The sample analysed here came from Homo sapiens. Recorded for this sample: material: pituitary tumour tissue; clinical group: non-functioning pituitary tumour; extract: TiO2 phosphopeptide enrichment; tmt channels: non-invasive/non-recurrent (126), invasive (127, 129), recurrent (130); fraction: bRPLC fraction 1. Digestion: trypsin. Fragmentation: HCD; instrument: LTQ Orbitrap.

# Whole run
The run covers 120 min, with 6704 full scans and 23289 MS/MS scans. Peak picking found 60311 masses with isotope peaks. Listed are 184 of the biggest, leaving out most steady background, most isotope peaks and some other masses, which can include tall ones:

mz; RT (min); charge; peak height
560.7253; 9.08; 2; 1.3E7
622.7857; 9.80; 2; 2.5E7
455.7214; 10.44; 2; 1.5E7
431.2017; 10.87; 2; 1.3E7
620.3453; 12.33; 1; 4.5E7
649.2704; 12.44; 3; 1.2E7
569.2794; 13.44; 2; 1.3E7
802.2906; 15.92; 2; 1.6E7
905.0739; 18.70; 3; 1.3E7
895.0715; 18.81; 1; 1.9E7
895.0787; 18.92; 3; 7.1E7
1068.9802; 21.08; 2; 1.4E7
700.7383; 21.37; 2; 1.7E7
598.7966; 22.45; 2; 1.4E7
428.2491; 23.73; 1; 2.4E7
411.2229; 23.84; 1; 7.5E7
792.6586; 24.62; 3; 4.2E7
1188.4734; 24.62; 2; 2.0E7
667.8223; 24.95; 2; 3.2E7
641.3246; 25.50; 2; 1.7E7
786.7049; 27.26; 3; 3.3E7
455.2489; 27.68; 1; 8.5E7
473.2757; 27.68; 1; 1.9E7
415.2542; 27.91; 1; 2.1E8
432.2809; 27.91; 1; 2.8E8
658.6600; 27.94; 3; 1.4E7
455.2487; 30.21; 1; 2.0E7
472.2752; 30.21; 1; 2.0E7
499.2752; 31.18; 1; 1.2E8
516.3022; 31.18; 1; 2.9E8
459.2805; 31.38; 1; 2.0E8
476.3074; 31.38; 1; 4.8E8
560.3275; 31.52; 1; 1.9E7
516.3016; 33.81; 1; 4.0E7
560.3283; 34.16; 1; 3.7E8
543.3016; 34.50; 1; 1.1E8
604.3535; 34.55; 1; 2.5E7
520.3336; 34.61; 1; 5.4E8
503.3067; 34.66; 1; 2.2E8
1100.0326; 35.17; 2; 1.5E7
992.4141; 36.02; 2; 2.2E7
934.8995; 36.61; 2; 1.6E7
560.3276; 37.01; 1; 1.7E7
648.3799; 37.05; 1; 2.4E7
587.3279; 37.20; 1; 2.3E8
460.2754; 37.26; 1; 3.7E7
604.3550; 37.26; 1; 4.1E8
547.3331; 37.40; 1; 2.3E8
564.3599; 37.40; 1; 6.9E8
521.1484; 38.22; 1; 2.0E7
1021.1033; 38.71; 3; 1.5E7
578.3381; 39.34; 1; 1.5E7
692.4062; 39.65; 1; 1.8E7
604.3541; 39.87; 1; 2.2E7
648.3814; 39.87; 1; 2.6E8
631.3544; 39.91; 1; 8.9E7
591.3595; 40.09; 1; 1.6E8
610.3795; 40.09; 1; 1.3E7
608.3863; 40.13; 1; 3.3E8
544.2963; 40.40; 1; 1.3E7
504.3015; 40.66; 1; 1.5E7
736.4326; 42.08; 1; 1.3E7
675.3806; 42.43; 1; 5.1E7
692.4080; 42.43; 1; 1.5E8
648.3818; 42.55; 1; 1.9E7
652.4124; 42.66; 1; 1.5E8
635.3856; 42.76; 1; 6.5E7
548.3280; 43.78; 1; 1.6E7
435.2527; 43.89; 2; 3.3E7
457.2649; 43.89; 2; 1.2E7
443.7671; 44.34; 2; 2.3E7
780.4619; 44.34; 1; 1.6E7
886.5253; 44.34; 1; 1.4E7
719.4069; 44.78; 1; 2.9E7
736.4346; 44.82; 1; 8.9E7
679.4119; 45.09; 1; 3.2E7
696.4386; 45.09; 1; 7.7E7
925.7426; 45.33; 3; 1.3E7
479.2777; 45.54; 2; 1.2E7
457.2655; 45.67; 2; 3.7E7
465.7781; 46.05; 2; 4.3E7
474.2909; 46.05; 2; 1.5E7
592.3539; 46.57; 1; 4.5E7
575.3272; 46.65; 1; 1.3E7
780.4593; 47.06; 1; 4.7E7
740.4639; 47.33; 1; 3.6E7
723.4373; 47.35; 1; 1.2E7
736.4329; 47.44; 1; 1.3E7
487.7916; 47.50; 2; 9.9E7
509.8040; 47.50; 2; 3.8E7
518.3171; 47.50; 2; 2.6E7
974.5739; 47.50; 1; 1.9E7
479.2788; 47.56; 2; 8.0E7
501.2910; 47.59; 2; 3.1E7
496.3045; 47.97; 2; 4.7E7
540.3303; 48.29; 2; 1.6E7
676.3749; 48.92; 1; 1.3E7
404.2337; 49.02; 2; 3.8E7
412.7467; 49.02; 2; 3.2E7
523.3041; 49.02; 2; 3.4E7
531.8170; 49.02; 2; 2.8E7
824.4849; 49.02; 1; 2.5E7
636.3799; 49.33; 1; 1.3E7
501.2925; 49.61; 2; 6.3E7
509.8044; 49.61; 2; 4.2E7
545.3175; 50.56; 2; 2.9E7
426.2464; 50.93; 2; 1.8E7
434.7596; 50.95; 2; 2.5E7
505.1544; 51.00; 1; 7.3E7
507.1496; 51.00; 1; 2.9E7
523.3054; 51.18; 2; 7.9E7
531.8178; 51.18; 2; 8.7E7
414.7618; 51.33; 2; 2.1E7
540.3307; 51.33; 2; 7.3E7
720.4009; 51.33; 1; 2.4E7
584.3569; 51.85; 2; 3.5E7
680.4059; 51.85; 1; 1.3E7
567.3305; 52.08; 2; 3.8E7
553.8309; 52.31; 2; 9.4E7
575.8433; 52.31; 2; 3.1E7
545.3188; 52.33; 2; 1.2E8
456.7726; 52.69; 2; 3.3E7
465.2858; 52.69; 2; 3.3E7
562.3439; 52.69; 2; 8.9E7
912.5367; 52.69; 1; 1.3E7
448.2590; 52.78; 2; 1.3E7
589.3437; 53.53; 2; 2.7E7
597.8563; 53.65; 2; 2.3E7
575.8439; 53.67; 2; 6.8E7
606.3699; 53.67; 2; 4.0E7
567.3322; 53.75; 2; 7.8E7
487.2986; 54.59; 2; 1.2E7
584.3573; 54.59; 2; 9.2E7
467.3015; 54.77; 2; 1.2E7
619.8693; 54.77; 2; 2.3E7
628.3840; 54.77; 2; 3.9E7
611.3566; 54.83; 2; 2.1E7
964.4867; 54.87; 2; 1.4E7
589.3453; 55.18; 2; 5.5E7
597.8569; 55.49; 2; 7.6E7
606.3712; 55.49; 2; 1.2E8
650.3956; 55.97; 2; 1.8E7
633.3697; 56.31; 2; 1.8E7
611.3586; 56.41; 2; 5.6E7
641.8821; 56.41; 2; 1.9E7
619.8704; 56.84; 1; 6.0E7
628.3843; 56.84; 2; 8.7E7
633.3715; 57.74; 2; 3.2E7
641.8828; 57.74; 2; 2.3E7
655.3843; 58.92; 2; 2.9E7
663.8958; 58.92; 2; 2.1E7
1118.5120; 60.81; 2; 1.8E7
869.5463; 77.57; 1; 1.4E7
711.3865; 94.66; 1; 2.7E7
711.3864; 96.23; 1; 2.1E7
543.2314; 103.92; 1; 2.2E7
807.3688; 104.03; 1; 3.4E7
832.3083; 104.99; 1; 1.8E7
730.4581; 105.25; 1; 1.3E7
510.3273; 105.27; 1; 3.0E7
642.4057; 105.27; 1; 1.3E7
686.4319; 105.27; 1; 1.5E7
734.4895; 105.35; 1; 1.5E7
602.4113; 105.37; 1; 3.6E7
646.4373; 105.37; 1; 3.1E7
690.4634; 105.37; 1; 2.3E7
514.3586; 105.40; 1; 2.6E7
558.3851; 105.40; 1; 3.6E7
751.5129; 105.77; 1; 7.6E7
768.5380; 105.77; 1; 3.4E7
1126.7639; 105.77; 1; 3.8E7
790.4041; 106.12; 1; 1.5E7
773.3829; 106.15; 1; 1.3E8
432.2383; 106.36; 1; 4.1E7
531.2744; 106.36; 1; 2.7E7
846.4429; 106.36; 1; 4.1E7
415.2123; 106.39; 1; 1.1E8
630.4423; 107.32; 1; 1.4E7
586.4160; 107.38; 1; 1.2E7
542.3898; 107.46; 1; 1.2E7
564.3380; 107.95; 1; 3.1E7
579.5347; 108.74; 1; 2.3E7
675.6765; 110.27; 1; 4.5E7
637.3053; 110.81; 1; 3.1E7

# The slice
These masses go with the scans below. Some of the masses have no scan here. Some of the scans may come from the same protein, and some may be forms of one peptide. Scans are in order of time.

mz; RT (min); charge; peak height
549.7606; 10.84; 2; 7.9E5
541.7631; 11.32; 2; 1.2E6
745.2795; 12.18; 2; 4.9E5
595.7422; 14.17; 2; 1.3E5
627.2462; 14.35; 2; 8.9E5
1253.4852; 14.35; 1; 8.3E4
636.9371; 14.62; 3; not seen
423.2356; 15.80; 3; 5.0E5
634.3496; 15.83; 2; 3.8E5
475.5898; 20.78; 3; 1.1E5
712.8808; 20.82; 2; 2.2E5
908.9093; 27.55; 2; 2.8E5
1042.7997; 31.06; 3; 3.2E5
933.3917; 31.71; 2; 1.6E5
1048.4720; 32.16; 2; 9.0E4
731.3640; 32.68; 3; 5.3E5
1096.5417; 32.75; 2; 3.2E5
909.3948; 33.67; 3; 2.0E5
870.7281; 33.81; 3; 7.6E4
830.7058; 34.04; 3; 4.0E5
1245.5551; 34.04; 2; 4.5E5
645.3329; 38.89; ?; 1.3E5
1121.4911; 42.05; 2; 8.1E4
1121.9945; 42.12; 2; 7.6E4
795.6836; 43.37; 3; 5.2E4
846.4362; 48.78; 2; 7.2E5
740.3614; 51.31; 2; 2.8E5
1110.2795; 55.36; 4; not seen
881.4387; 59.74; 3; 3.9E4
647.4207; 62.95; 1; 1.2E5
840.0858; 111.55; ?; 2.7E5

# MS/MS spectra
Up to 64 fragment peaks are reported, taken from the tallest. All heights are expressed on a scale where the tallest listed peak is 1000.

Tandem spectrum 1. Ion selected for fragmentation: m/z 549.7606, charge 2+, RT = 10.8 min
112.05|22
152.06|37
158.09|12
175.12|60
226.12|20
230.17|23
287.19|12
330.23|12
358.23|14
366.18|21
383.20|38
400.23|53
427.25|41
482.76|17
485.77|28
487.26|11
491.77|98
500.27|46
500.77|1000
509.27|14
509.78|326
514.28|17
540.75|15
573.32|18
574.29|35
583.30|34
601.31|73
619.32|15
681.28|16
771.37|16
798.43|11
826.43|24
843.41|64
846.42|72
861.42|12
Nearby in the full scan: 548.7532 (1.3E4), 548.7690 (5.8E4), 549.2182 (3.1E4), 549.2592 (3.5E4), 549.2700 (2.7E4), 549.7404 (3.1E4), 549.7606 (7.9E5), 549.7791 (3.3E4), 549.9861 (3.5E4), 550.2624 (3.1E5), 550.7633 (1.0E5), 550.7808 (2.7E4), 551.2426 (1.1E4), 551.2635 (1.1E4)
Explained peaks: y1 +R = 175.12, y3 +PQ = 400.23, y4 +S = 487.26, y5 +S = 574.29, b1 +(+229.16)-G = 287.19, b2 +A = 358.23, y1-NH3 = 158.09, y3-NH3 = 383.20, b3-H3PO4 = 427.25, b4-H3PO4 = 514.28, b5-H3PO4 = 601.31, b5-H2O = 681.28, b7-H3PO4 = 826.43, a2 = 330.23, prec-H3PO4²⁺ = 500.77, prec-H2O²⁺ = 540.75, int(PQ) = 226.12, cleaved tag = 230.17
Proposed sequence: (+229.16)-GAS(+79.97)SSPQR [secure, 99%]
Protein: Serine/arginine repetitive matrix protein 1 (SRRM1, Q8IYB3)

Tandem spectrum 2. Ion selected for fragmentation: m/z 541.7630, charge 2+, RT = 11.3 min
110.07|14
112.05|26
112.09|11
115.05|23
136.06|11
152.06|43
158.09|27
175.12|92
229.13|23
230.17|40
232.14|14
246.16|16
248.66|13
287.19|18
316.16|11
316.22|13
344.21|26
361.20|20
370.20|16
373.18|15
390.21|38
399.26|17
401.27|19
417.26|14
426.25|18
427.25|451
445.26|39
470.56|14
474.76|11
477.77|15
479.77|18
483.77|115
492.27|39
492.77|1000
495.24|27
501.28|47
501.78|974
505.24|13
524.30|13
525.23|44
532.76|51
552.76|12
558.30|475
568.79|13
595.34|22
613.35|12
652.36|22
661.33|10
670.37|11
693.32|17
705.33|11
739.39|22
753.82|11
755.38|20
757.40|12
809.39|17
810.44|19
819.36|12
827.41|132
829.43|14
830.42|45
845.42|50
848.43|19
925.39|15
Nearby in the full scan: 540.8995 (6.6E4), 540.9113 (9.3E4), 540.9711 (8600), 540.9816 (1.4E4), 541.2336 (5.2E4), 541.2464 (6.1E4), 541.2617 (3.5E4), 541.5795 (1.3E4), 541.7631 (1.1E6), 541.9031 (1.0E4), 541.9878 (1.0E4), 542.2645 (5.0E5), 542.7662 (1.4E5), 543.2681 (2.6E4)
Explained peaks: y1 +R = 175.12, y2 +A = 246.16, y4 +GS = 390.21, y6 +PA = 558.30, b1 +(+229.16)-G = 287.19, b2 +G = 344.21, b3 +T(+79.97) = 525.23, b5 +PA = 693.32, y1-NH3 = 158.09, y2-NH3 = 229.13, y3-NH3 = 316.16, y4-NH3 = 373.18, b3-H3PO4 = 427.25, b4-H3PO4 = 524.30, b5-H3PO4 = 595.34, b6-H3PO4 = 652.36, b7-H3PO4 = 739.39, b7-H2O = 819.36, b8-H3PO4 = 810.44, a2 = 316.22, prec-H3PO4²⁺ = 492.77, prec-H2O²⁺ = 532.76, R-NH3 immonium = 112.09, cleaved tag = 230.17
Proposed sequence: (+229.16)-GGT(+79.97)PAGSAR [secure, 99%]
Protein: Isoform LCRMP-4 of Dihydropyrimidinase-related protein 3 (DPYSL3, Q14195-2) (or a close relative)

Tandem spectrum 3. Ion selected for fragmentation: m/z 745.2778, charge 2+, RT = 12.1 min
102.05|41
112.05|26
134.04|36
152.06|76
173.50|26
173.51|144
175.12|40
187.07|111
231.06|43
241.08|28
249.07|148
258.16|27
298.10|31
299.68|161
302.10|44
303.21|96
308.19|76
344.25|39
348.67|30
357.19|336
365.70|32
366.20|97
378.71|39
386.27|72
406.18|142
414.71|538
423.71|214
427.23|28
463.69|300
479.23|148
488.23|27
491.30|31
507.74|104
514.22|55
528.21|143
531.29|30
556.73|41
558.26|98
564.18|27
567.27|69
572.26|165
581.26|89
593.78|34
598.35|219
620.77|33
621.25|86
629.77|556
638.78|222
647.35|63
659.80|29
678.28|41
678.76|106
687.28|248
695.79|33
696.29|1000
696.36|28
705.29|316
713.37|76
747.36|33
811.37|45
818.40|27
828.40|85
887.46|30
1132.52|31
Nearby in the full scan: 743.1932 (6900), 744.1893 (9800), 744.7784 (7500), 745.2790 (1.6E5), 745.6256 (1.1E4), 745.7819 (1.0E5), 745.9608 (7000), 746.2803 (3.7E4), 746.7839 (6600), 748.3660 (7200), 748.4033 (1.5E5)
Explained peaks: y1 +D = 134.04, y2 +D = 249.07, y5 +EGE = 564.18, b1 +(+229.16)-R = 386.27, b4 +ET(+79.97)D = 811.37, b5²⁺ +D = 463.69, b6²⁺ +E = 528.21, b7²⁺ +G = 556.73, b8²⁺ +E = 621.25, b9²⁺ +D = 678.76, y2-H2O = 231.06, b3-H3PO4 = 598.35, b4-H3PO4 = 713.37, b5-H3PO4 = 828.40, b5-H3PO4²⁺ = 414.71, b6-H3PO4²⁺ = 479.23, b7-H3PO4²⁺ = 507.74, b8-H3PO4²⁺ = 572.26, b9-H3PO4²⁺ = 629.77, prec-H3PO4²⁺ = 696.29, int(EG) = 187.07, int(DEG) = 302.10, E immonium = 102.05
Proposed sequence: (+229.16)-RET(+79.97)DDEGEDD [secure, 99%]
Protein: Acidic leucine-rich nuclear phosphoprotein 32 family member B (ANP32B, Q92688)

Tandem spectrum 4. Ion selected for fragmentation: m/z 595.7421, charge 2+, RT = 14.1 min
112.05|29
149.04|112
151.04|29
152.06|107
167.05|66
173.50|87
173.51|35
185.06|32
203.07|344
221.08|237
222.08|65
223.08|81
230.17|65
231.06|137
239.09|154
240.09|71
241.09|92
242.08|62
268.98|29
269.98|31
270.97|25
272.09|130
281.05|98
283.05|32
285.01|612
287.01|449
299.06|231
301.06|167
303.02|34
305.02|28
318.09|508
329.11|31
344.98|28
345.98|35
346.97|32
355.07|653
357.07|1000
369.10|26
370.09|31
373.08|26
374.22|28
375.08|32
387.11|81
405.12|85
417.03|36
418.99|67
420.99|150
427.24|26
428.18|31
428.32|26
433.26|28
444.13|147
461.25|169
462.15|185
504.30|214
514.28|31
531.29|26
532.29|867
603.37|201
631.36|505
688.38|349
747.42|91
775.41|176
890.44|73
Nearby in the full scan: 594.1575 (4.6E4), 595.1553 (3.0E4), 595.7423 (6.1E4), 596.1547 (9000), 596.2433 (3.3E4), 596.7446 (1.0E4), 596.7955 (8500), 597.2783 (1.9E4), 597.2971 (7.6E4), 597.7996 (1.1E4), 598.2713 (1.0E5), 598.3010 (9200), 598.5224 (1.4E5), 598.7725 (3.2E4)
Explained peaks: b2 +(+229.16)-GS = 374.22, b3 +S = 461.25, b4 +A = 532.29, b5 +V = 631.36, b6 +G = 688.38, b7 +S = 775.41, b8 +D = 890.44, y2-H3PO4 = 203.07, y3-H3PO4 = 318.09, y4-H3PO4 = 405.12, y5-H3PO4 = 462.15, b4-H2O = 514.28, a3 = 433.26, a4 = 504.30, a5 = 603.37, a7 = 747.42, cleaved tag = 230.17
Proposed sequence: (+229.16)-GSSAVGSDS(+79.97)D [secure, 99%]
Protein: Integrator complex subunit 3 (INTS3, Q68E01)

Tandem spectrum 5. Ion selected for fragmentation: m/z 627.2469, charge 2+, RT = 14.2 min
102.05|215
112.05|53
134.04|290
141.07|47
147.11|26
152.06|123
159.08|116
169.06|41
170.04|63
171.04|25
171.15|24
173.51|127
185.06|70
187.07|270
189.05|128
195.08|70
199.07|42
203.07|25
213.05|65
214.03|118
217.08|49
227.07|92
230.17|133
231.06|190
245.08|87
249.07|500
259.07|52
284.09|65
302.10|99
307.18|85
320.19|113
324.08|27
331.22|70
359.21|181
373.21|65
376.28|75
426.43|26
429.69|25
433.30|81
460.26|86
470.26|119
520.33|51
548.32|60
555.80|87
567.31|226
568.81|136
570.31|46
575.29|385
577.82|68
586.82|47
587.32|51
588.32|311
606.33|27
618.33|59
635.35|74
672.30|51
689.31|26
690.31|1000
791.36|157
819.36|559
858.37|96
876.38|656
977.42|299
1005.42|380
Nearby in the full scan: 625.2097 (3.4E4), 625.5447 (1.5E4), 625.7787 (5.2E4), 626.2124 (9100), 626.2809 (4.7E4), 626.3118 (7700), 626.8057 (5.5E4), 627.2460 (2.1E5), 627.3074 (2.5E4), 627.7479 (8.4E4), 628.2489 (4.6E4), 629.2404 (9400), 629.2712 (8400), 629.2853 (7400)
Explained peaks: y1 +D = 134.04, y2 +D = 249.07, b1 +(+229.16)-E = 359.21, b2 +T = 460.26, b3 +D = 575.29, b4 +D = 690.31, b5 +E = 819.36, b6 +G = 876.38, b7 +E = 1005.42, y2-H2O = 231.06, b4-H2O = 672.30, b6-H2O = 858.37, a1 = 331.22, a5 = 791.36, a7 = 977.42, int(EG-CO) = 159.08, int(EG-H2O) = 169.06, int(EG) = 187.07, int(TD-H2O) = 199.07, int(TD) = 217.08, int(DE-H2O) = 227.07, int(DE) = 245.08, int(DEG-H2O) = 284.09, int(DEG) = 302.10, E immonium = 102.05, cleaved tag = 230.17
Proposed sequence: (+229.16)-ETDDEGEDD [secure, 99%]
Protein: Acidic leucine-rich nuclear phosphoprotein 32 family member B (ANP32B, Q92688)

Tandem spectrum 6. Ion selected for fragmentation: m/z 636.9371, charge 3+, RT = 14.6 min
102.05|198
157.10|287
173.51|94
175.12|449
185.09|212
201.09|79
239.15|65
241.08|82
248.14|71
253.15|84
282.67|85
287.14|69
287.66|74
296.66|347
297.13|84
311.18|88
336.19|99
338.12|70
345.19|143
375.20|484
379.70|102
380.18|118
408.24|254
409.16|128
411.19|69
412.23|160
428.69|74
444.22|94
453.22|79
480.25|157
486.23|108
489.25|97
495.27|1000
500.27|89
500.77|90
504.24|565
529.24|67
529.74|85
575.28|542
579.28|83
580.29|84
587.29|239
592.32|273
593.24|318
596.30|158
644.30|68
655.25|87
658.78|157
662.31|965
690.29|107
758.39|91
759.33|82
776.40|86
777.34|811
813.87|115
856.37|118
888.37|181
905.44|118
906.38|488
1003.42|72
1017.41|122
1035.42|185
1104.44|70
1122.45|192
Explained peaks: y1 +R = 175.12, y5 = 690.29, y7 +SE = 906.38, b2 +EA = 201.09, b9 = 1003.42, y2-NH3 = 287.14, y7-H2O = 888.37, a1 = 102.05
Proposed sequence: EAEQDSELTSEEEQER [outside chance, 20%]; or EAEQDSELTESEEQER [outside chance, 10%]; or anything else [favoured, 70%]
Protein: Coiled-coil domain-containing protein 144A (CCDC144A, A2RUR9), if the peptide is right

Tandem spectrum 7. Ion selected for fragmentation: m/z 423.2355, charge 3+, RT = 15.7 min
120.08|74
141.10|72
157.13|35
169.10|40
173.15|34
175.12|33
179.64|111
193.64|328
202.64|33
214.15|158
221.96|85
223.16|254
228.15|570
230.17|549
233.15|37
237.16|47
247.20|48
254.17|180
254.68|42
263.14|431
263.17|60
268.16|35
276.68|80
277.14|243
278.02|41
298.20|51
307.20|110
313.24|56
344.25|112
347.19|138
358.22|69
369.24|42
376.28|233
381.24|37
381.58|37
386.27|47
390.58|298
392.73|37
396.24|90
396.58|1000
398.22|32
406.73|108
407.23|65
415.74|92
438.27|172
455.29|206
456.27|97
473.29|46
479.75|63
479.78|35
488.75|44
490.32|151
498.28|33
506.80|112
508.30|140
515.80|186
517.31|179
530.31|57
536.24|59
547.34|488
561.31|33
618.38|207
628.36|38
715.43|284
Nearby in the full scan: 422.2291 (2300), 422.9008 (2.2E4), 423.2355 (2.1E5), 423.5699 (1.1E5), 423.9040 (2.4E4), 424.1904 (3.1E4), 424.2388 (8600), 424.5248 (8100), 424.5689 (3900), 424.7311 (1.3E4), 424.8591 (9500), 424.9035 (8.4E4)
Explained peaks: y1 +K(+229.16) = 376.28, y2 +N = 490.32, y3 +G = 547.34, y4 +A = 618.38, y5 +P = 715.43, y5²⁺ = 358.22, b1 +(+229.16)-R = 386.27, b1²⁺ = 193.64, b2²⁺ +S(+79.97) = 277.14, y2-NH3 = 473.29, y3-NH3 = 530.31, b2-H3PO4 = 455.29, b2-NH3 = 536.24, b2-H3PO4²⁺ = 228.15, b3-H3PO4²⁺ = 276.68, prec-H3PO4³⁺ = 390.58, cleaved tag = 230.17
Proposed sequence: (+229.16)-RS(+79.97)PAGNK(+229.16) [secure, 99%]
Protein: FERM, ARHGEF and pleckstrin domain-containing protein 1 (FARP1, Q9Y4F1)

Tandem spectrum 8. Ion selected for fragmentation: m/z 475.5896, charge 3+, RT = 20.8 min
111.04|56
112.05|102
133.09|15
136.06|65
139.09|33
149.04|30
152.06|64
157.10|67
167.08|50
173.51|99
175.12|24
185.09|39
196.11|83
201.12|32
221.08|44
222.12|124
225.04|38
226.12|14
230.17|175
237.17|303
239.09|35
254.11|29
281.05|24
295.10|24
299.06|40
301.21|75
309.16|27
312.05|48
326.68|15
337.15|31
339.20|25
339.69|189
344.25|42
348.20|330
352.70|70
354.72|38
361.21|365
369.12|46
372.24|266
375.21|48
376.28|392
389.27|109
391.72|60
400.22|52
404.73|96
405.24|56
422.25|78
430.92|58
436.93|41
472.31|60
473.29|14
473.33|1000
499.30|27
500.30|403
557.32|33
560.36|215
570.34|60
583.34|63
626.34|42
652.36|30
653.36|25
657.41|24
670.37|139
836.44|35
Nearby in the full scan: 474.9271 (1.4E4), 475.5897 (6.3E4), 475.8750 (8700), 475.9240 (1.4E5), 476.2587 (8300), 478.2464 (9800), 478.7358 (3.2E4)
Explained peaks: y1 +K(+229.16) = 376.28, y2 +P = 473.33, y2²⁺ = 237.17, y3 +S = 560.36, y4 +P = 657.41, y6³⁺ +TS(+79.97) = 309.16, b1 +(+229.16)-A = 301.21, b2 +A = 372.24, b3 +Q = 500.30, b4-H2O = 583.34, b5-H3PO4 = 670.37, a2 = 344.25, a3 = 472.31, int(PS-CO) = 157.10, int(PS-H2O) = 167.08, int(PS) = 185.09, cleaved tag = 230.17
Proposed sequence: (+229.16)-AAQTS(+79.97)PSPK(+229.16) [probable, 85%]; or (+229.16)-AAQT(+79.97)SPSPK(+229.16) [outside chance, 15%]
Protein: ATP synthase F(1) complex subunit beta, mitochondrial (ATP5F1B, P06576)

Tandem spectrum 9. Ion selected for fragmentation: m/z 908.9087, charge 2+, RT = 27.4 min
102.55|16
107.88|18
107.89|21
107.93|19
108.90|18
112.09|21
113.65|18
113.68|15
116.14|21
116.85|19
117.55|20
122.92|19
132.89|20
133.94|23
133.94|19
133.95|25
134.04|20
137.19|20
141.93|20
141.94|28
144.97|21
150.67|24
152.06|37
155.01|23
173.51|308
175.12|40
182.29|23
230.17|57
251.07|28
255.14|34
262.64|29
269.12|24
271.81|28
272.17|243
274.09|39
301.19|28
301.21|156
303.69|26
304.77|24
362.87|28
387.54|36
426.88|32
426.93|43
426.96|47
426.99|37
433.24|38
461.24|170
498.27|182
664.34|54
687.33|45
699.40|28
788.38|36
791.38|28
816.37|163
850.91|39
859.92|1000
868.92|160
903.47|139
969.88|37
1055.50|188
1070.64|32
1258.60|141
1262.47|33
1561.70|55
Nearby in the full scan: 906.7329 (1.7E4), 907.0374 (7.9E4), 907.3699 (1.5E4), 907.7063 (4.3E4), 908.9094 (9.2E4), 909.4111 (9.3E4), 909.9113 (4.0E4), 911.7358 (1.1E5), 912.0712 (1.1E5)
Explained peaks: y1 +R = 175.12, y2 +P = 272.17, y4 +PE = 498.27, b1 +(+229.16)-A = 301.21, b2 +C(+57.02) = 461.24, b4 +PE = 687.33, b5 +E = 816.37, b8 +PAA = 1055.50, y2-NH3 = 255.14, y6-H3PO4 = 664.34, y9-H3PO4 = 903.47, y12-H3PO4 = 1258.60, a2 = 433.24, a5 = 788.38, prec-H3PO4²⁺ = 859.92, R-NH3 immonium = 112.09, cleaved tag = 230.17
Proposed sequence: (+229.16)-AC(+57.02)PEEPAAPS(+79.97)PEPR [secure, 99%]
Protein: Kelch repeat and BTB domain-containing protein 11 (KBTBD11, O94819)

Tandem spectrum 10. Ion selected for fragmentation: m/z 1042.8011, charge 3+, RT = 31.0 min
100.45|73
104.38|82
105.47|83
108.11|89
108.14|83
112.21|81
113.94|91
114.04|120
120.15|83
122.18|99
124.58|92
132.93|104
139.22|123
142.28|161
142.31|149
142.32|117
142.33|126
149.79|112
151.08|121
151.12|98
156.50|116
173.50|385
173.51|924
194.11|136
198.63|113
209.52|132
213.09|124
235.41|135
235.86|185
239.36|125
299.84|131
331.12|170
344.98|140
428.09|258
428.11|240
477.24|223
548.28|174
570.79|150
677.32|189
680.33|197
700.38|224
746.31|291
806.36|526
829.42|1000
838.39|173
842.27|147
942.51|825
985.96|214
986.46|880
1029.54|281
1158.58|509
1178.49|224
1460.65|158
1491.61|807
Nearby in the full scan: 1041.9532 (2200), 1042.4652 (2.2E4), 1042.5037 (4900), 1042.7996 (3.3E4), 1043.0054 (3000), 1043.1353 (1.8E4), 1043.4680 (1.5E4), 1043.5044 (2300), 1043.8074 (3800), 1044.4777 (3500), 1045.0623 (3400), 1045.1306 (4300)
Explained peaks: y4 = 477.24, y5 +A = 548.28, y6 +E = 677.32, y7 +E = 806.36, y10 +EQD = 1178.49, y13 +PSE = 1491.61, y13²⁺ = 746.31, b4 = 700.38, b5 +E = 829.42, b6 +L = 942.51, b7 +S = 1029.54, b8 +E = 1158.58, int(SEN) = 331.12
Proposed sequence: (+229.16)-VNQEELSENSSSTPSEEQDEEASQSR at M+1 [probable, 90%]
Protein: Spermatogenesis-associated protein 13 (SPATA13, Q96N96)

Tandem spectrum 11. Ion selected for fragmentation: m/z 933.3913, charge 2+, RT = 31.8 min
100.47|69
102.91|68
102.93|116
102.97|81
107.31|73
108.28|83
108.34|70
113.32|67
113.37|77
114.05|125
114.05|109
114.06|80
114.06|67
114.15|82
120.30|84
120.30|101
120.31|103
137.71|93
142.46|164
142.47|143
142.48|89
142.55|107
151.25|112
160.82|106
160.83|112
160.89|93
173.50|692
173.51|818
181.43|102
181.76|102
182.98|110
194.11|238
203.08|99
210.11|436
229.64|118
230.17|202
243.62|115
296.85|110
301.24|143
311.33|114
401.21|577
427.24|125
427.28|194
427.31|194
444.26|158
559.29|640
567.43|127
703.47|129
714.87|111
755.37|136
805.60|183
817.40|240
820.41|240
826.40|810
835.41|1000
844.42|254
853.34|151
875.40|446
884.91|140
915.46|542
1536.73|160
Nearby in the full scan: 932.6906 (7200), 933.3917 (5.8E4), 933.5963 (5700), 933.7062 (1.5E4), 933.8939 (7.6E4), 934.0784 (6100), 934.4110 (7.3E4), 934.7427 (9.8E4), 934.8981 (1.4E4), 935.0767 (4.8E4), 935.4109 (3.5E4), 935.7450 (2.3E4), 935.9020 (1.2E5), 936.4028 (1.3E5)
Explained peaks: y3 +PER = 401.21, y7 = 853.34, b2 +(+229.16)-VD = 444.26, b3 +D = 559.29, y7-H3PO4 = 755.37, b7-H3PO4 = 915.46, a1 = 301.24, cleaved tag = 230.17
Proposed sequence: (+229.16)-VDDLSSS(+79.97)PTSS(+79.97)PER [outside chance, 25%]; or (+229.16)-VDDLS(+79.97)SSPTSS(+79.97)PER [outside chance, 10%]; or (+229.16)-VDDLSS(+79.97)SPTSS(+79.97)PER [outside chance, 5%]; or anything else [uncertain, 60%]
Protein: DDB1- and CUL4-associated factor 5 (DCAF5, Q96JK2), if the peptide is right

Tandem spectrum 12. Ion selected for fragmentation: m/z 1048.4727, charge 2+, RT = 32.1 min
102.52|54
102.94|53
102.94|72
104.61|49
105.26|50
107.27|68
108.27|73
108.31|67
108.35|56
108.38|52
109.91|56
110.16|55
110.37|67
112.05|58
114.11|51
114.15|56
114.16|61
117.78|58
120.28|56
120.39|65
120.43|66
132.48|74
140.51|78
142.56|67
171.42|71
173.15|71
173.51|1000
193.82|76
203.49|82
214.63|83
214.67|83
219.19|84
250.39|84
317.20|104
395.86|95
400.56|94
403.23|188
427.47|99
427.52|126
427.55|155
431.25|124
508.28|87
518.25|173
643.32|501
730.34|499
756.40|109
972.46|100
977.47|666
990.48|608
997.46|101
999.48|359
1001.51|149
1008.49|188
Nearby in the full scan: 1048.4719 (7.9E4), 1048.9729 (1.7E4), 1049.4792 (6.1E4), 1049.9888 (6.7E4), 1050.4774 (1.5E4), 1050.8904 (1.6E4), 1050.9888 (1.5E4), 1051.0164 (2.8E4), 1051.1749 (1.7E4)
Explained peaks: y3 +EVR = 403.23, y4 +D = 518.25, y6 +PD = 730.34, b1 +(+229.16)-S = 317.20, b2 +N = 431.25, b4 +PD = 643.32, b5 +I = 756.40, b8 +SGT = 1001.51, y9-H3PO4 = 997.46, prec-H3PO4²⁺ = 999.48
Proposed sequence: (+229.16)-SNPDISGTPTS(+79.97)PDDEVR [probable, 90%]; or (+229.16)-SNPDISGTPT(+79.97)SPDDEVR [outside chance, 5%]
Protein: Dedicator of cytokinesis protein 7 (DOCK7, Q96N67)

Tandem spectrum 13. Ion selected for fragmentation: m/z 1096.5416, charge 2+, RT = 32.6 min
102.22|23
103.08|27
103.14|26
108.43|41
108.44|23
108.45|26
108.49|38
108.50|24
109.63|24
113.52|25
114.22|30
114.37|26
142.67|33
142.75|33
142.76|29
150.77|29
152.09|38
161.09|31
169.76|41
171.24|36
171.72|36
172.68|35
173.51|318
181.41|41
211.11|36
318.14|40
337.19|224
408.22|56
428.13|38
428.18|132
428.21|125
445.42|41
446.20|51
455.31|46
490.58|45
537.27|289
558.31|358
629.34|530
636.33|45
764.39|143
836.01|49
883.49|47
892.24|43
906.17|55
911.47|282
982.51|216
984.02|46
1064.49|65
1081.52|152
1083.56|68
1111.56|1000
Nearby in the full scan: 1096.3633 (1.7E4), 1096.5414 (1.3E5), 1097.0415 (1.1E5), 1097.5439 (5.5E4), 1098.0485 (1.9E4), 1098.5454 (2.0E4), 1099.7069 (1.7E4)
Explained peaks: y4 = 318.14, y5 +Q = 446.20, y12 = 1081.52, b3 +(+229.16)-AQE = 558.31, b4 +A = 629.34, b7 +PGQ = 911.47, b8 +A = 982.51, b9 +E = 1111.56, y12-NH3 = 1064.49, a9 = 1083.56, int(PPAA) = 337.19, int(PPAAA) = 408.22, int(AEVQ) = 428.21, int(PPAAAE) = 537.27
Proposed sequence: (+229.16)-AQEAPGQAEPPAAAEVQGAGN [probable, 90%]
Protein: Na(+)/H(+) exchange regulatory cofactor NHE-RF1 (NHERF1, O14745)

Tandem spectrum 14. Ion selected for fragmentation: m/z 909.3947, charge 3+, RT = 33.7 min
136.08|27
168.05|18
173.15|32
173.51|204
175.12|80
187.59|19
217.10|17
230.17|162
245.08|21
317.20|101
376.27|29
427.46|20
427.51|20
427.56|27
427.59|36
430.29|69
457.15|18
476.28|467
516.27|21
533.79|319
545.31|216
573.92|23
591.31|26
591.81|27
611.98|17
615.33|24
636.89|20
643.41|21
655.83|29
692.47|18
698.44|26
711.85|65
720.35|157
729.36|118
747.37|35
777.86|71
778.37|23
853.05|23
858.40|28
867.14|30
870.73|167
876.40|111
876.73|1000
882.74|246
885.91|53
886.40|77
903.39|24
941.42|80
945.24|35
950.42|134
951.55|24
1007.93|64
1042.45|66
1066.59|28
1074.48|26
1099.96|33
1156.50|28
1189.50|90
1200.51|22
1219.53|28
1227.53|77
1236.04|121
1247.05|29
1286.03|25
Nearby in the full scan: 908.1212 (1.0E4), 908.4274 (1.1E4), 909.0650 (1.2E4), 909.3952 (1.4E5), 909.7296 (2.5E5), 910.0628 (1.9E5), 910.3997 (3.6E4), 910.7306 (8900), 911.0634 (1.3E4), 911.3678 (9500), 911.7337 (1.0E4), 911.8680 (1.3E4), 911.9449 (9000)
Explained peaks: y1 +R = 175.12, y5 = 951.55, y5²⁺ = 476.28, y6 +D = 1066.59, y6²⁺ = 533.79, y7²⁺ +D = 591.31, y8²⁺ +E = 655.83, y9²⁺ +E = 720.35, y10²⁺ +D = 777.86, b1 +(+229.16)-S = 317.20, b2 +L = 430.29, b3 +D = 545.31, b5 +SD = 747.37, b6 +E = 876.40, y3-NH3 = 643.41, y9-NH3²⁺ = 711.85, y13-H3PO4²⁺ = 941.42, y15-H3PO4²⁺ = 1042.45, y16-H3PO4²⁺ = 1099.96, y17-H3PO4²⁺ = 1156.50, b5-H2O = 729.36, b6-H2O = 858.40, b8-H3PO4 = 1074.48, b9-H3PO4 = 1189.50, b17-H3PO4²⁺ = 1227.53, prec-H3PO4³⁺ = 876.73, prec-H2O³⁺ = 903.39, int(DE) = 245.08, Y immonium = 136.08, cleaved tag = 230.17, y7²⁺+i = 591.81
Proposed sequence: (+229.16)-SLDSDES(+79.97)EDEEDDYQQK(+229.16)R [favoured, 75%]; or (+229.16)-SLDS(+79.97)DESEDEEDDYQQK(+229.16)R [outside chance, 20%]
Protein: 28 kDa heat- and acid-stable phosphoprotein (PDAP1, Q13442)

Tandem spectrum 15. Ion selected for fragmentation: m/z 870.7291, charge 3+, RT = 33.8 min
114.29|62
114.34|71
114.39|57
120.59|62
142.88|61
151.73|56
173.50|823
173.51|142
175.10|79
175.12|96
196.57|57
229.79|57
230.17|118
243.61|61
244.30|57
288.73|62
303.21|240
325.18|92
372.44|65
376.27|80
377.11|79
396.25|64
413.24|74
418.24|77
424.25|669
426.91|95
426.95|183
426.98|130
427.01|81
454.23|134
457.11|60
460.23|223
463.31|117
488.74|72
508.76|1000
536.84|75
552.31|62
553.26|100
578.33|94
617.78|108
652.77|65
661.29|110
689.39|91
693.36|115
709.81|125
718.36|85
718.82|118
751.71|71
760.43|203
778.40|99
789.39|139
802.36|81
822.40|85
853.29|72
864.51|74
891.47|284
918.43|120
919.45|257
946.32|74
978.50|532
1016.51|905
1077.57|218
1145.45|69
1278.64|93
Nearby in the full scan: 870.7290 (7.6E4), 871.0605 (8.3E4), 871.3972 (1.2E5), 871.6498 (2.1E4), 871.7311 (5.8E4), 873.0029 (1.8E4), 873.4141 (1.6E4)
Explained peaks: y1 +R = 175.12, y8 = 789.39, cleaved tag = 230.17
Proposed sequence: (+229.16)-YGGGGC(+57.02)YEEYRGRSLDANSGGR [outside chance, 30%]; or anything else [favoured, 70%]

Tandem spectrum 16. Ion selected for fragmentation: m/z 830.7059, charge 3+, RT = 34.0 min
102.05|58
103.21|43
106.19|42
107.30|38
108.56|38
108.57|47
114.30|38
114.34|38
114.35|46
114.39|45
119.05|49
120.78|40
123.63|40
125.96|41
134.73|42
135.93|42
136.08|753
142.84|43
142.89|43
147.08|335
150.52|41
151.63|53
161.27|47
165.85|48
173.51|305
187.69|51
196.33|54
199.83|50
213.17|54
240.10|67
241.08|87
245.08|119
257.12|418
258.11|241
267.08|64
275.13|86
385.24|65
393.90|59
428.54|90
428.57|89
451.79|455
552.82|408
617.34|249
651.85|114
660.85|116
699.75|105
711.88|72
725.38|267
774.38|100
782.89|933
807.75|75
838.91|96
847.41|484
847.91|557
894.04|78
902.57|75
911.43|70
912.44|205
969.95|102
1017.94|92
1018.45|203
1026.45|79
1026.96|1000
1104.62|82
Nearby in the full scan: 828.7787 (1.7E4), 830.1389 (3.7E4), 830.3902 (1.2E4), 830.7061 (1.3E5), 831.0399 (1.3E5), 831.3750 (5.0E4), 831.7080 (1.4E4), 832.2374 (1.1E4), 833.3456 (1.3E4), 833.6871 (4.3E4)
Explained peaks: y1 +Q = 147.08, y2 +Q = 275.13, b4 = 902.57, b4²⁺ = 451.79, b6 +SD = 1104.62, b6²⁺ = 552.82, b7²⁺ +E = 617.34, b8²⁺ +S = 660.85, b9²⁺ +E = 725.38, b10²⁺ +D = 782.89, b11²⁺ +E = 847.41, b14²⁺ +EDD = 1026.96, y2-H2O = 257.12, y2-NH3 = 258.11, b8-H2O²⁺ = 651.85, b10-NH3²⁺ = 774.38, b11-NH3²⁺ = 838.91, b14-H2O²⁺ = 1017.94, b14-NH3²⁺ = 1018.45, int(DE) = 245.08, E immonium = 102.05, Y immonium = 136.08, b11²⁺+i = 847.91
Proposed sequence: (+229.16)-K(+229.16)SLDSDESEDEEDDYQQ [secure, 99%]
Protein: 28 kDa heat- and acid-stable phosphoprotein (PDAP1, Q13442)

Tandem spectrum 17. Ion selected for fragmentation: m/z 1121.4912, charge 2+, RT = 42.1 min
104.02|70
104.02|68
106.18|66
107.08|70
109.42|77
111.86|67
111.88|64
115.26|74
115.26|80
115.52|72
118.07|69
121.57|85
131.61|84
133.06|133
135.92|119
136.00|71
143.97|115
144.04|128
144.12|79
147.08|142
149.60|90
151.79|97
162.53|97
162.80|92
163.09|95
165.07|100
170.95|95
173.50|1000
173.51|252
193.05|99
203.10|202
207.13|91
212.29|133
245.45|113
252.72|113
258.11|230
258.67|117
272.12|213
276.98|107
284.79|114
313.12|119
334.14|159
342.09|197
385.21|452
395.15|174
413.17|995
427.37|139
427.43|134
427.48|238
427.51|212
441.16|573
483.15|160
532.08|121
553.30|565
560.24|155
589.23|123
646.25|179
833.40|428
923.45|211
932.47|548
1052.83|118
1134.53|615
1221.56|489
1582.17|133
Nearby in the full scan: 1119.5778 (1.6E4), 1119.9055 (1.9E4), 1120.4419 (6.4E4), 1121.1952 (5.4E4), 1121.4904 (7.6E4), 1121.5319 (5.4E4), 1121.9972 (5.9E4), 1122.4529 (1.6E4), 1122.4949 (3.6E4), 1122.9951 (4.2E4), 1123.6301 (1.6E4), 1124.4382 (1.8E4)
Explained peaks: y2 +PS = 203.10, b5 = 833.40, b6 +V = 932.47, b8 +SD = 1134.53, b9 +S = 1221.56, y3-H3PO4 = 272.12, y4-H3PO4 = 385.21, y6-H3PO4 = 553.30, y10-H3PO4 = 923.45
Proposed sequence: (+229.16)-SNEC(+57.02)LVSDSPEGSPALS(+79.97)PS [probable, 90%]
Protein: RUN domain-containing protein 3A (RUNDC3A, Q59EK9)

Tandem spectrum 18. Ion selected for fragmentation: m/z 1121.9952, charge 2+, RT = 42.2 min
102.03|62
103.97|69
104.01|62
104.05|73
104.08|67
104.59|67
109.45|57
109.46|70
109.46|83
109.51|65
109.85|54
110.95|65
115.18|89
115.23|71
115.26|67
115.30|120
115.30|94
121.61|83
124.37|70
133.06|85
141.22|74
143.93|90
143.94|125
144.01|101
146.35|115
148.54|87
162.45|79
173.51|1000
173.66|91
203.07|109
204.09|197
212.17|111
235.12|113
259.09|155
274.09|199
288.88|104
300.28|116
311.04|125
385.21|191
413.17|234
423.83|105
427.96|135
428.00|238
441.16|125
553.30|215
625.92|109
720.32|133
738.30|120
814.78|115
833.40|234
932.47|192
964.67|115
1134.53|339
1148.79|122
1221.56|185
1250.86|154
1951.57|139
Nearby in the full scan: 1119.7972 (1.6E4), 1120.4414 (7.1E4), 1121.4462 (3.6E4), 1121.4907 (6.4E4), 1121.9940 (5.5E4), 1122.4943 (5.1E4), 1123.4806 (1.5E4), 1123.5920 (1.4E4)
Explained peaks: b4 = 720.32, b5 +L = 833.40, b6 +V = 932.47, b8 +SD = 1134.53, b9 +S = 1221.56, y4-H3PO4 = 385.21, y6-H3PO4 = 553.30
Proposed sequence: (+229.16)-SNEC(+57.02)LVSDSPEGSPALS(+79.97)PS at M+1 [favoured, 65%]; or (+229.16)-SNEC(+57.02)LVSDSPEGS(+79.97)PALSPS at M+1 [outside chance, 10%]; or (+229.16)-SNEC(+57.02)LVSDSPEGSPALSPS(+79.97) at M+1 [outside chance, 5%]; or anything else [outside chance, 20%]
Protein: RUN domain-containing protein 3A (RUNDC3A, Q59EK9), if the peptide is right

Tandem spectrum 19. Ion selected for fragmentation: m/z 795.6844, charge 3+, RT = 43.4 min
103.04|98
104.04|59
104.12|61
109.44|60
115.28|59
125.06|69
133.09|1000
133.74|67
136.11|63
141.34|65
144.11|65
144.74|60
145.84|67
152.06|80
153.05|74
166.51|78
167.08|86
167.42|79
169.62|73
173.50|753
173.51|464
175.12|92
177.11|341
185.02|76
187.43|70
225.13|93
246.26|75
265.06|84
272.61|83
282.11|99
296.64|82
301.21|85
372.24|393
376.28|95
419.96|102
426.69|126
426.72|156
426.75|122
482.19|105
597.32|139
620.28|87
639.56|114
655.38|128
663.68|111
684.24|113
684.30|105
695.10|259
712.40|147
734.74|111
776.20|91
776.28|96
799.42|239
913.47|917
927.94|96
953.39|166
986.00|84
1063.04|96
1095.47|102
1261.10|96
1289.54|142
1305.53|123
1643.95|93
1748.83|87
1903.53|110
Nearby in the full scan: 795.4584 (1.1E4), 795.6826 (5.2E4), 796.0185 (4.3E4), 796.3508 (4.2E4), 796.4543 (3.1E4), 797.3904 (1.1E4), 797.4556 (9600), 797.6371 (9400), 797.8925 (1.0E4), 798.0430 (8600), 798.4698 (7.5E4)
Explained peaks: y1 +R = 175.12, y8 = 953.39, b1 +(+229.16)-A = 301.21, b2 +A = 372.24, b4 +PW = 655.38, b5 +G = 712.40, b6 +S = 799.42, b7 +N = 913.47
Proposed sequence: (+229.16)-AAPWGSNPS(+79.97)PSAESTQAM(+15.99)DR [uncertain, 55%]; or (+229.16)-AAPWGSNPSPS(+79.97)AESTQAM(+15.99)DR [outside chance, 25%]; or anything else [outside chance, 20%]
Protein: Dedicator of cytokinesis protein 7 (DOCK7, Q96N67)

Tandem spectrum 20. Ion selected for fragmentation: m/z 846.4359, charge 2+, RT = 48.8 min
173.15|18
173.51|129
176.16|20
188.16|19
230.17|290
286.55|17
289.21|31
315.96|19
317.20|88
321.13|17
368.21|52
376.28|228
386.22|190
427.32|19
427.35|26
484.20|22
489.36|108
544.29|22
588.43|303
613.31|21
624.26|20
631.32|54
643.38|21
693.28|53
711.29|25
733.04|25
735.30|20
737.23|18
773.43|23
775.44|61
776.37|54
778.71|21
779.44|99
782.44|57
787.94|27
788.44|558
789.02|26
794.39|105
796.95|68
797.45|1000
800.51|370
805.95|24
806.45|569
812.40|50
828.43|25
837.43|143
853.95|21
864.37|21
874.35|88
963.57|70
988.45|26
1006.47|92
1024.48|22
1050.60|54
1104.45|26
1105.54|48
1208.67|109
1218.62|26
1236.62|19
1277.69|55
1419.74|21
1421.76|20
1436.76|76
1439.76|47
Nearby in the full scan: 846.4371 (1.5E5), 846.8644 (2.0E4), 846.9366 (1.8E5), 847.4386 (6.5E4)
Explained peaks: y1 +K(+229.16) = 376.28, y2 +L = 489.36, y3 +V = 588.43, y5 +PD = 800.51, y6 +Y = 963.57, y7 +S = 1050.60, y9 +GT = 1208.67, b1 +(+229.16)-S = 317.20, b2 +S(+79.97) = 484.20, b8 = 1104.45, y10-H3PO4 = 1277.69, b2-H3PO4 = 386.22, b4-H3PO4 = 544.29, b4-H2O = 624.26, b5-H3PO4 = 631.32, b5-H2O = 711.29, b6-H3PO4 = 794.39, b6-H2O = 874.35, b8-H3PO4 = 1006.47, b9-H3PO4 = 1105.54, b10-H3PO4 = 1218.62, a1 = 289.21, prec-H3PO4²⁺ = 797.45, prec-H2O²⁺ = 837.43, cleaved tag = 230.17
Proposed sequence: (+229.16)-SS(+79.97)GTSYPDVLK(+229.16) [secure, 98%]
Protein: Serine protease 1 (PRSS1, P00760, Bos taurus), a common contaminant

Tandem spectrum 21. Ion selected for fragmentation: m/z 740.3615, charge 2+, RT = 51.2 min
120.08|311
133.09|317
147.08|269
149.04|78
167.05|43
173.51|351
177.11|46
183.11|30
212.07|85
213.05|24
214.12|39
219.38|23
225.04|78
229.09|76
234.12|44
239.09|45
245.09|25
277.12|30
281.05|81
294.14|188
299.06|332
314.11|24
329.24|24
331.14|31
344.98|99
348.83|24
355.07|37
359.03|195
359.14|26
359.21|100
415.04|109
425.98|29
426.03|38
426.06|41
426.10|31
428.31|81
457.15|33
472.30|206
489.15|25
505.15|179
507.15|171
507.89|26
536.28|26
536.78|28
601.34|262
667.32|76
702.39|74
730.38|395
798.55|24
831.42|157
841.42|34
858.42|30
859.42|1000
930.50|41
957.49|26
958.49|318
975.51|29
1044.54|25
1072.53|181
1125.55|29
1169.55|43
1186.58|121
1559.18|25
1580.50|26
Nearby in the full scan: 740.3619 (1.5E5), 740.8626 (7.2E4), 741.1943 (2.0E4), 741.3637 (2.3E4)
Explained peaks: y1 +Q = 147.08, y2 +F = 294.14, b1 +(+229.16)-E = 359.21, b2 +L = 472.30, b3 +E = 601.34, b4 +E = 730.38, b5 +E = 859.42, b6 +V = 958.49, b7 +N = 1072.53, b8 +N = 1186.58, y2-NH3 = 277.12, b5-H2O = 841.42, b8-NH3 = 1169.55, a4 = 702.39, a5 = 831.42, a6 = 930.50, a7 = 1044.54, int(VN) = 214.12, int(NN) = 229.09, F immonium = 120.08
Proposed sequence: (+229.16)-ELEEEVNNFQ [secure, 99%]
Protein: Septin-11 (SEPTIN11, Q9NVA2)

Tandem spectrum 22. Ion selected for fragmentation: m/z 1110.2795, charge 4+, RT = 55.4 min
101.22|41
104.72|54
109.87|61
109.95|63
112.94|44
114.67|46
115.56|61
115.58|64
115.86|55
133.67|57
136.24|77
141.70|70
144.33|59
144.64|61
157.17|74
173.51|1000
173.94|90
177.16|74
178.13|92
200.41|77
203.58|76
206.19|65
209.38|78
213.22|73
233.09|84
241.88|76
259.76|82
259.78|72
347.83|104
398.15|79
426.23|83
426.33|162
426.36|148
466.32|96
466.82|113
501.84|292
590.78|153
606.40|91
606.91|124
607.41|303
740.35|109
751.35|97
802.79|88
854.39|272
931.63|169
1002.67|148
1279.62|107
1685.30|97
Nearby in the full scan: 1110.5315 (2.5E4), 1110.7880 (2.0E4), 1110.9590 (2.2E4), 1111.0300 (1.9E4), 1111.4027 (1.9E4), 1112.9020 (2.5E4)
Explained peaks: y4 = 931.63, y4²⁺ = 466.32, y5 +A = 1002.67, y5²⁺ = 501.84, y7²⁺ +PI = 606.91, b4 = 740.35, b5 +N = 854.39, b10 = 1279.62, y4²⁺+i = 466.82, y7²⁺+i = 607.41
Proposed sequence: (+229.16)-YM(+15.99)AENPTAGVVQEEEEDNLEY(+79.97)DSDGNPIAPTK(+229.16)K(+229.16) at M+1 [outside chance, 30%]; or (+229.16)-YM(+15.99)AENPTAGVVQEEEEDNLEYDS(+79.97)DGNPIAPTK(+229.16)K(+229.16) at M+1 [outside chance, 25%]; or anything else [uncertain, 45%]
Protein: ATP-dependent RNA helicase DDX42 (DDX42, Q86XP3), if the peptide is right

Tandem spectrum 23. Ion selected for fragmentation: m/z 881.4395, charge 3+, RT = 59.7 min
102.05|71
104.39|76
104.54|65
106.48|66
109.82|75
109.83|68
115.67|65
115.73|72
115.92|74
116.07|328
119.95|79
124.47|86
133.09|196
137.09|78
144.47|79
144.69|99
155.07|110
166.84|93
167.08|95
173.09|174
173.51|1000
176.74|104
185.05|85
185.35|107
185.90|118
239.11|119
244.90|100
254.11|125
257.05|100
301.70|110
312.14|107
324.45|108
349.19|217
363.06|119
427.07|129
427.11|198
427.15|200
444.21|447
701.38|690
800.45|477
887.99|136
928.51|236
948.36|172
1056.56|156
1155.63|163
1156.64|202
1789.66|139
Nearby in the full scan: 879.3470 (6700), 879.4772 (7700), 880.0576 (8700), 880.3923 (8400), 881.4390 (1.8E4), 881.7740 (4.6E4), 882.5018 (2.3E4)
Explained peaks: y1 +P = 116.07, y2 +G = 173.09, y5 +PSS = 444.21, b4 = 701.38, b5 +V = 800.45, b6 +Q = 928.51, b7 +Q = 1056.56, b8 +V = 1155.63, E immonium = 102.05, b8+i = 1156.64
Proposed sequence: (+229.16)-EVGWVQQVPNATT(+79.97)PPATLPSSGP [favoured, 70%]; or (+229.16)-EVGWVQQVPNATTPPAT(+79.97)LPSSGP [outside chance, 10%]; or (+229.16)-EVGWVQQVPNAT(+79.97)TPPATLPSSGP [outside chance, 10%]
Protein: Cytoglobin (CYGB, Q8WWM9)

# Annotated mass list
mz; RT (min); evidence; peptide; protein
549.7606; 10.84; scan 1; (+229.16)-GAS(+79.97)SSPQR; SRRM1
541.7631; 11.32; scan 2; (+229.16)-GGT(+79.97)PAGSAR; DPYSL3 (or a close relative)
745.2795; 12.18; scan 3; (+229.16)-RET(+79.97)DDEGEDD; ANP32B
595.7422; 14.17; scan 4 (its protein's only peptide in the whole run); (+229.16)-GSSAVGSDS(+79.97)D; INTS3 (rests on one peptide)
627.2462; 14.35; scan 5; (+229.16)-ETDDEGEDD; ANP32B
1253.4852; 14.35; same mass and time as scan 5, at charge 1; (+229.16)-ETDDEGEDD; ANP32B
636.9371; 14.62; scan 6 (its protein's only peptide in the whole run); EAEQDSELTSEEEQER (only a guess); CCDC144A, if the peptide is right (rests on one peptide)
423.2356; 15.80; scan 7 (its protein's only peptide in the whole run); (+229.16)-RS(+79.97)PAGNK(+229.16); FARP1 (rests on one peptide)
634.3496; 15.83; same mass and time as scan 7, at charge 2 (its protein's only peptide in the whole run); (+229.16)-RS(+79.97)PAGNK(+229.16); FARP1 (rests on one peptide)
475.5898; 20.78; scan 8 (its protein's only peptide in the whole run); (+229.16)-AAQTS(+79.97)PSPK(+229.16) (site uncertain); ATP5F1B (rests on one peptide)
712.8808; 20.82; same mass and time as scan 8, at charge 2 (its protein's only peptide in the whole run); (+229.16)-AAQTS(+79.97)PSPK(+229.16) (site uncertain); ATP5F1B (rests on one peptide)
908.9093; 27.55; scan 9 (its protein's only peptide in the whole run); (+229.16)-AC(+57.02)PEEPAAPS(+79.97)PEPR; KBTBD11 (rests on one peptide)
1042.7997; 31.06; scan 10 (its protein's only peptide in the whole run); (+229.16)-VNQEELSENSSSTPSEEQDEEASQSR at M+1; SPATA13 (rests on one peptide)
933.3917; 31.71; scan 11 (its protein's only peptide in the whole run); (+229.16)-VDDLSSS(+79.97)PTSS(+79.97)PER (only a guess); DCAF5, if the peptide is right (rests on one peptide)
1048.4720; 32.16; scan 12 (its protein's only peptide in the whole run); (+229.16)-SNPDISGTPTS(+79.97)PDDEVR (site uncertain); DOCK7 (rests on one peptide)
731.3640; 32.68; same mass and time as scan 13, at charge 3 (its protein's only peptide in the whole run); (+229.16)-AQEAPGQAEPPAAAEVQGAGN; NHERF1 (rests on one peptide)
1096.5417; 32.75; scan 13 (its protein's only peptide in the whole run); (+229.16)-AQEAPGQAEPPAAAEVQGAGN; NHERF1 (rests on one peptide)
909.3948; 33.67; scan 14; (+229.16)-SLDSDES(+79.97)EDEEDDYQQK(+229.16)R (site uncertain); PDAP1
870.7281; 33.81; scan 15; (+229.16)-YGGGGC(+57.02)YEEYRGRSLDANSGGR (only a guess); -
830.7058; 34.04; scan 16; (+229.16)-K(+229.16)SLDSDESEDEEDDYQQ; PDAP1
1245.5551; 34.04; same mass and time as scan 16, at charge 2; (+229.16)-K(+229.16)SLDSDESEDEEDDYQQ; PDAP1
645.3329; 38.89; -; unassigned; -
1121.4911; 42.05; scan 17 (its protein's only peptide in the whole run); (+229.16)-SNEC(+57.02)LVSDSPEGSPALS(+79.97)PS; RUNDC3A (rests on one peptide)
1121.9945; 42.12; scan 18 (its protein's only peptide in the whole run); (+229.16)-SNEC(+57.02)LVSDSPEGSPALS(+79.97)PS at M+1 (uncertain); RUNDC3A, if the peptide is right (rests on one peptide)
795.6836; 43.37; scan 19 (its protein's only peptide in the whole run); (+229.16)-AAPWGSNPS(+79.97)PSAESTQAM(+15.99)DR (site uncertain); DOCK7 (rests on one peptide)
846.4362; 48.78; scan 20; (+229.16)-SS(+79.97)GTSYPDVLK(+229.16); PRSS1 of Bos taurus, a contaminant
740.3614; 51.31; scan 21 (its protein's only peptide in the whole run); (+229.16)-ELEEEVNNFQ; SEPTIN11 (rests on one peptide)
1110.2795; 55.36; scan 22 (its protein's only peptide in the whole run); (+229.16)-YM(+15.99)AENPTAGVVQEEEEDNLEY(+79.97)DSDGNPIAPTK(+229.16)K(+229.16) at M+1 (only a guess); DDX42, if the peptide is right (rests on one peptide)
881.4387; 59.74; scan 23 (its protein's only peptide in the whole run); (+229.16)-EVGWVQQVPNATT(+79.97)PPATLPSSGP (site uncertain); CYGB (rests on one peptide)
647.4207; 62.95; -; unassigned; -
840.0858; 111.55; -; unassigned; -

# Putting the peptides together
- Scans 3 and 5: 2 peptides of Acidic leucine-rich nuclear phosphoprotein 32 family member B (ANP32B, Q92688). These scans cover residues 242-251 of its 251 residues.
- Scans 12 and 19: 2 peptides of Dedicator of cytokinesis protein 7 (DOCK7, Q96N67). These scans cover residues 900-916 and 938-957 of its 2140 residues.
- Scans 14 and 16: 2 peptides of 28 kDa heat- and acid-stable phosphoprotein (PDAP1, Q13442). These scans cover residues 56-74 of its 181 residues.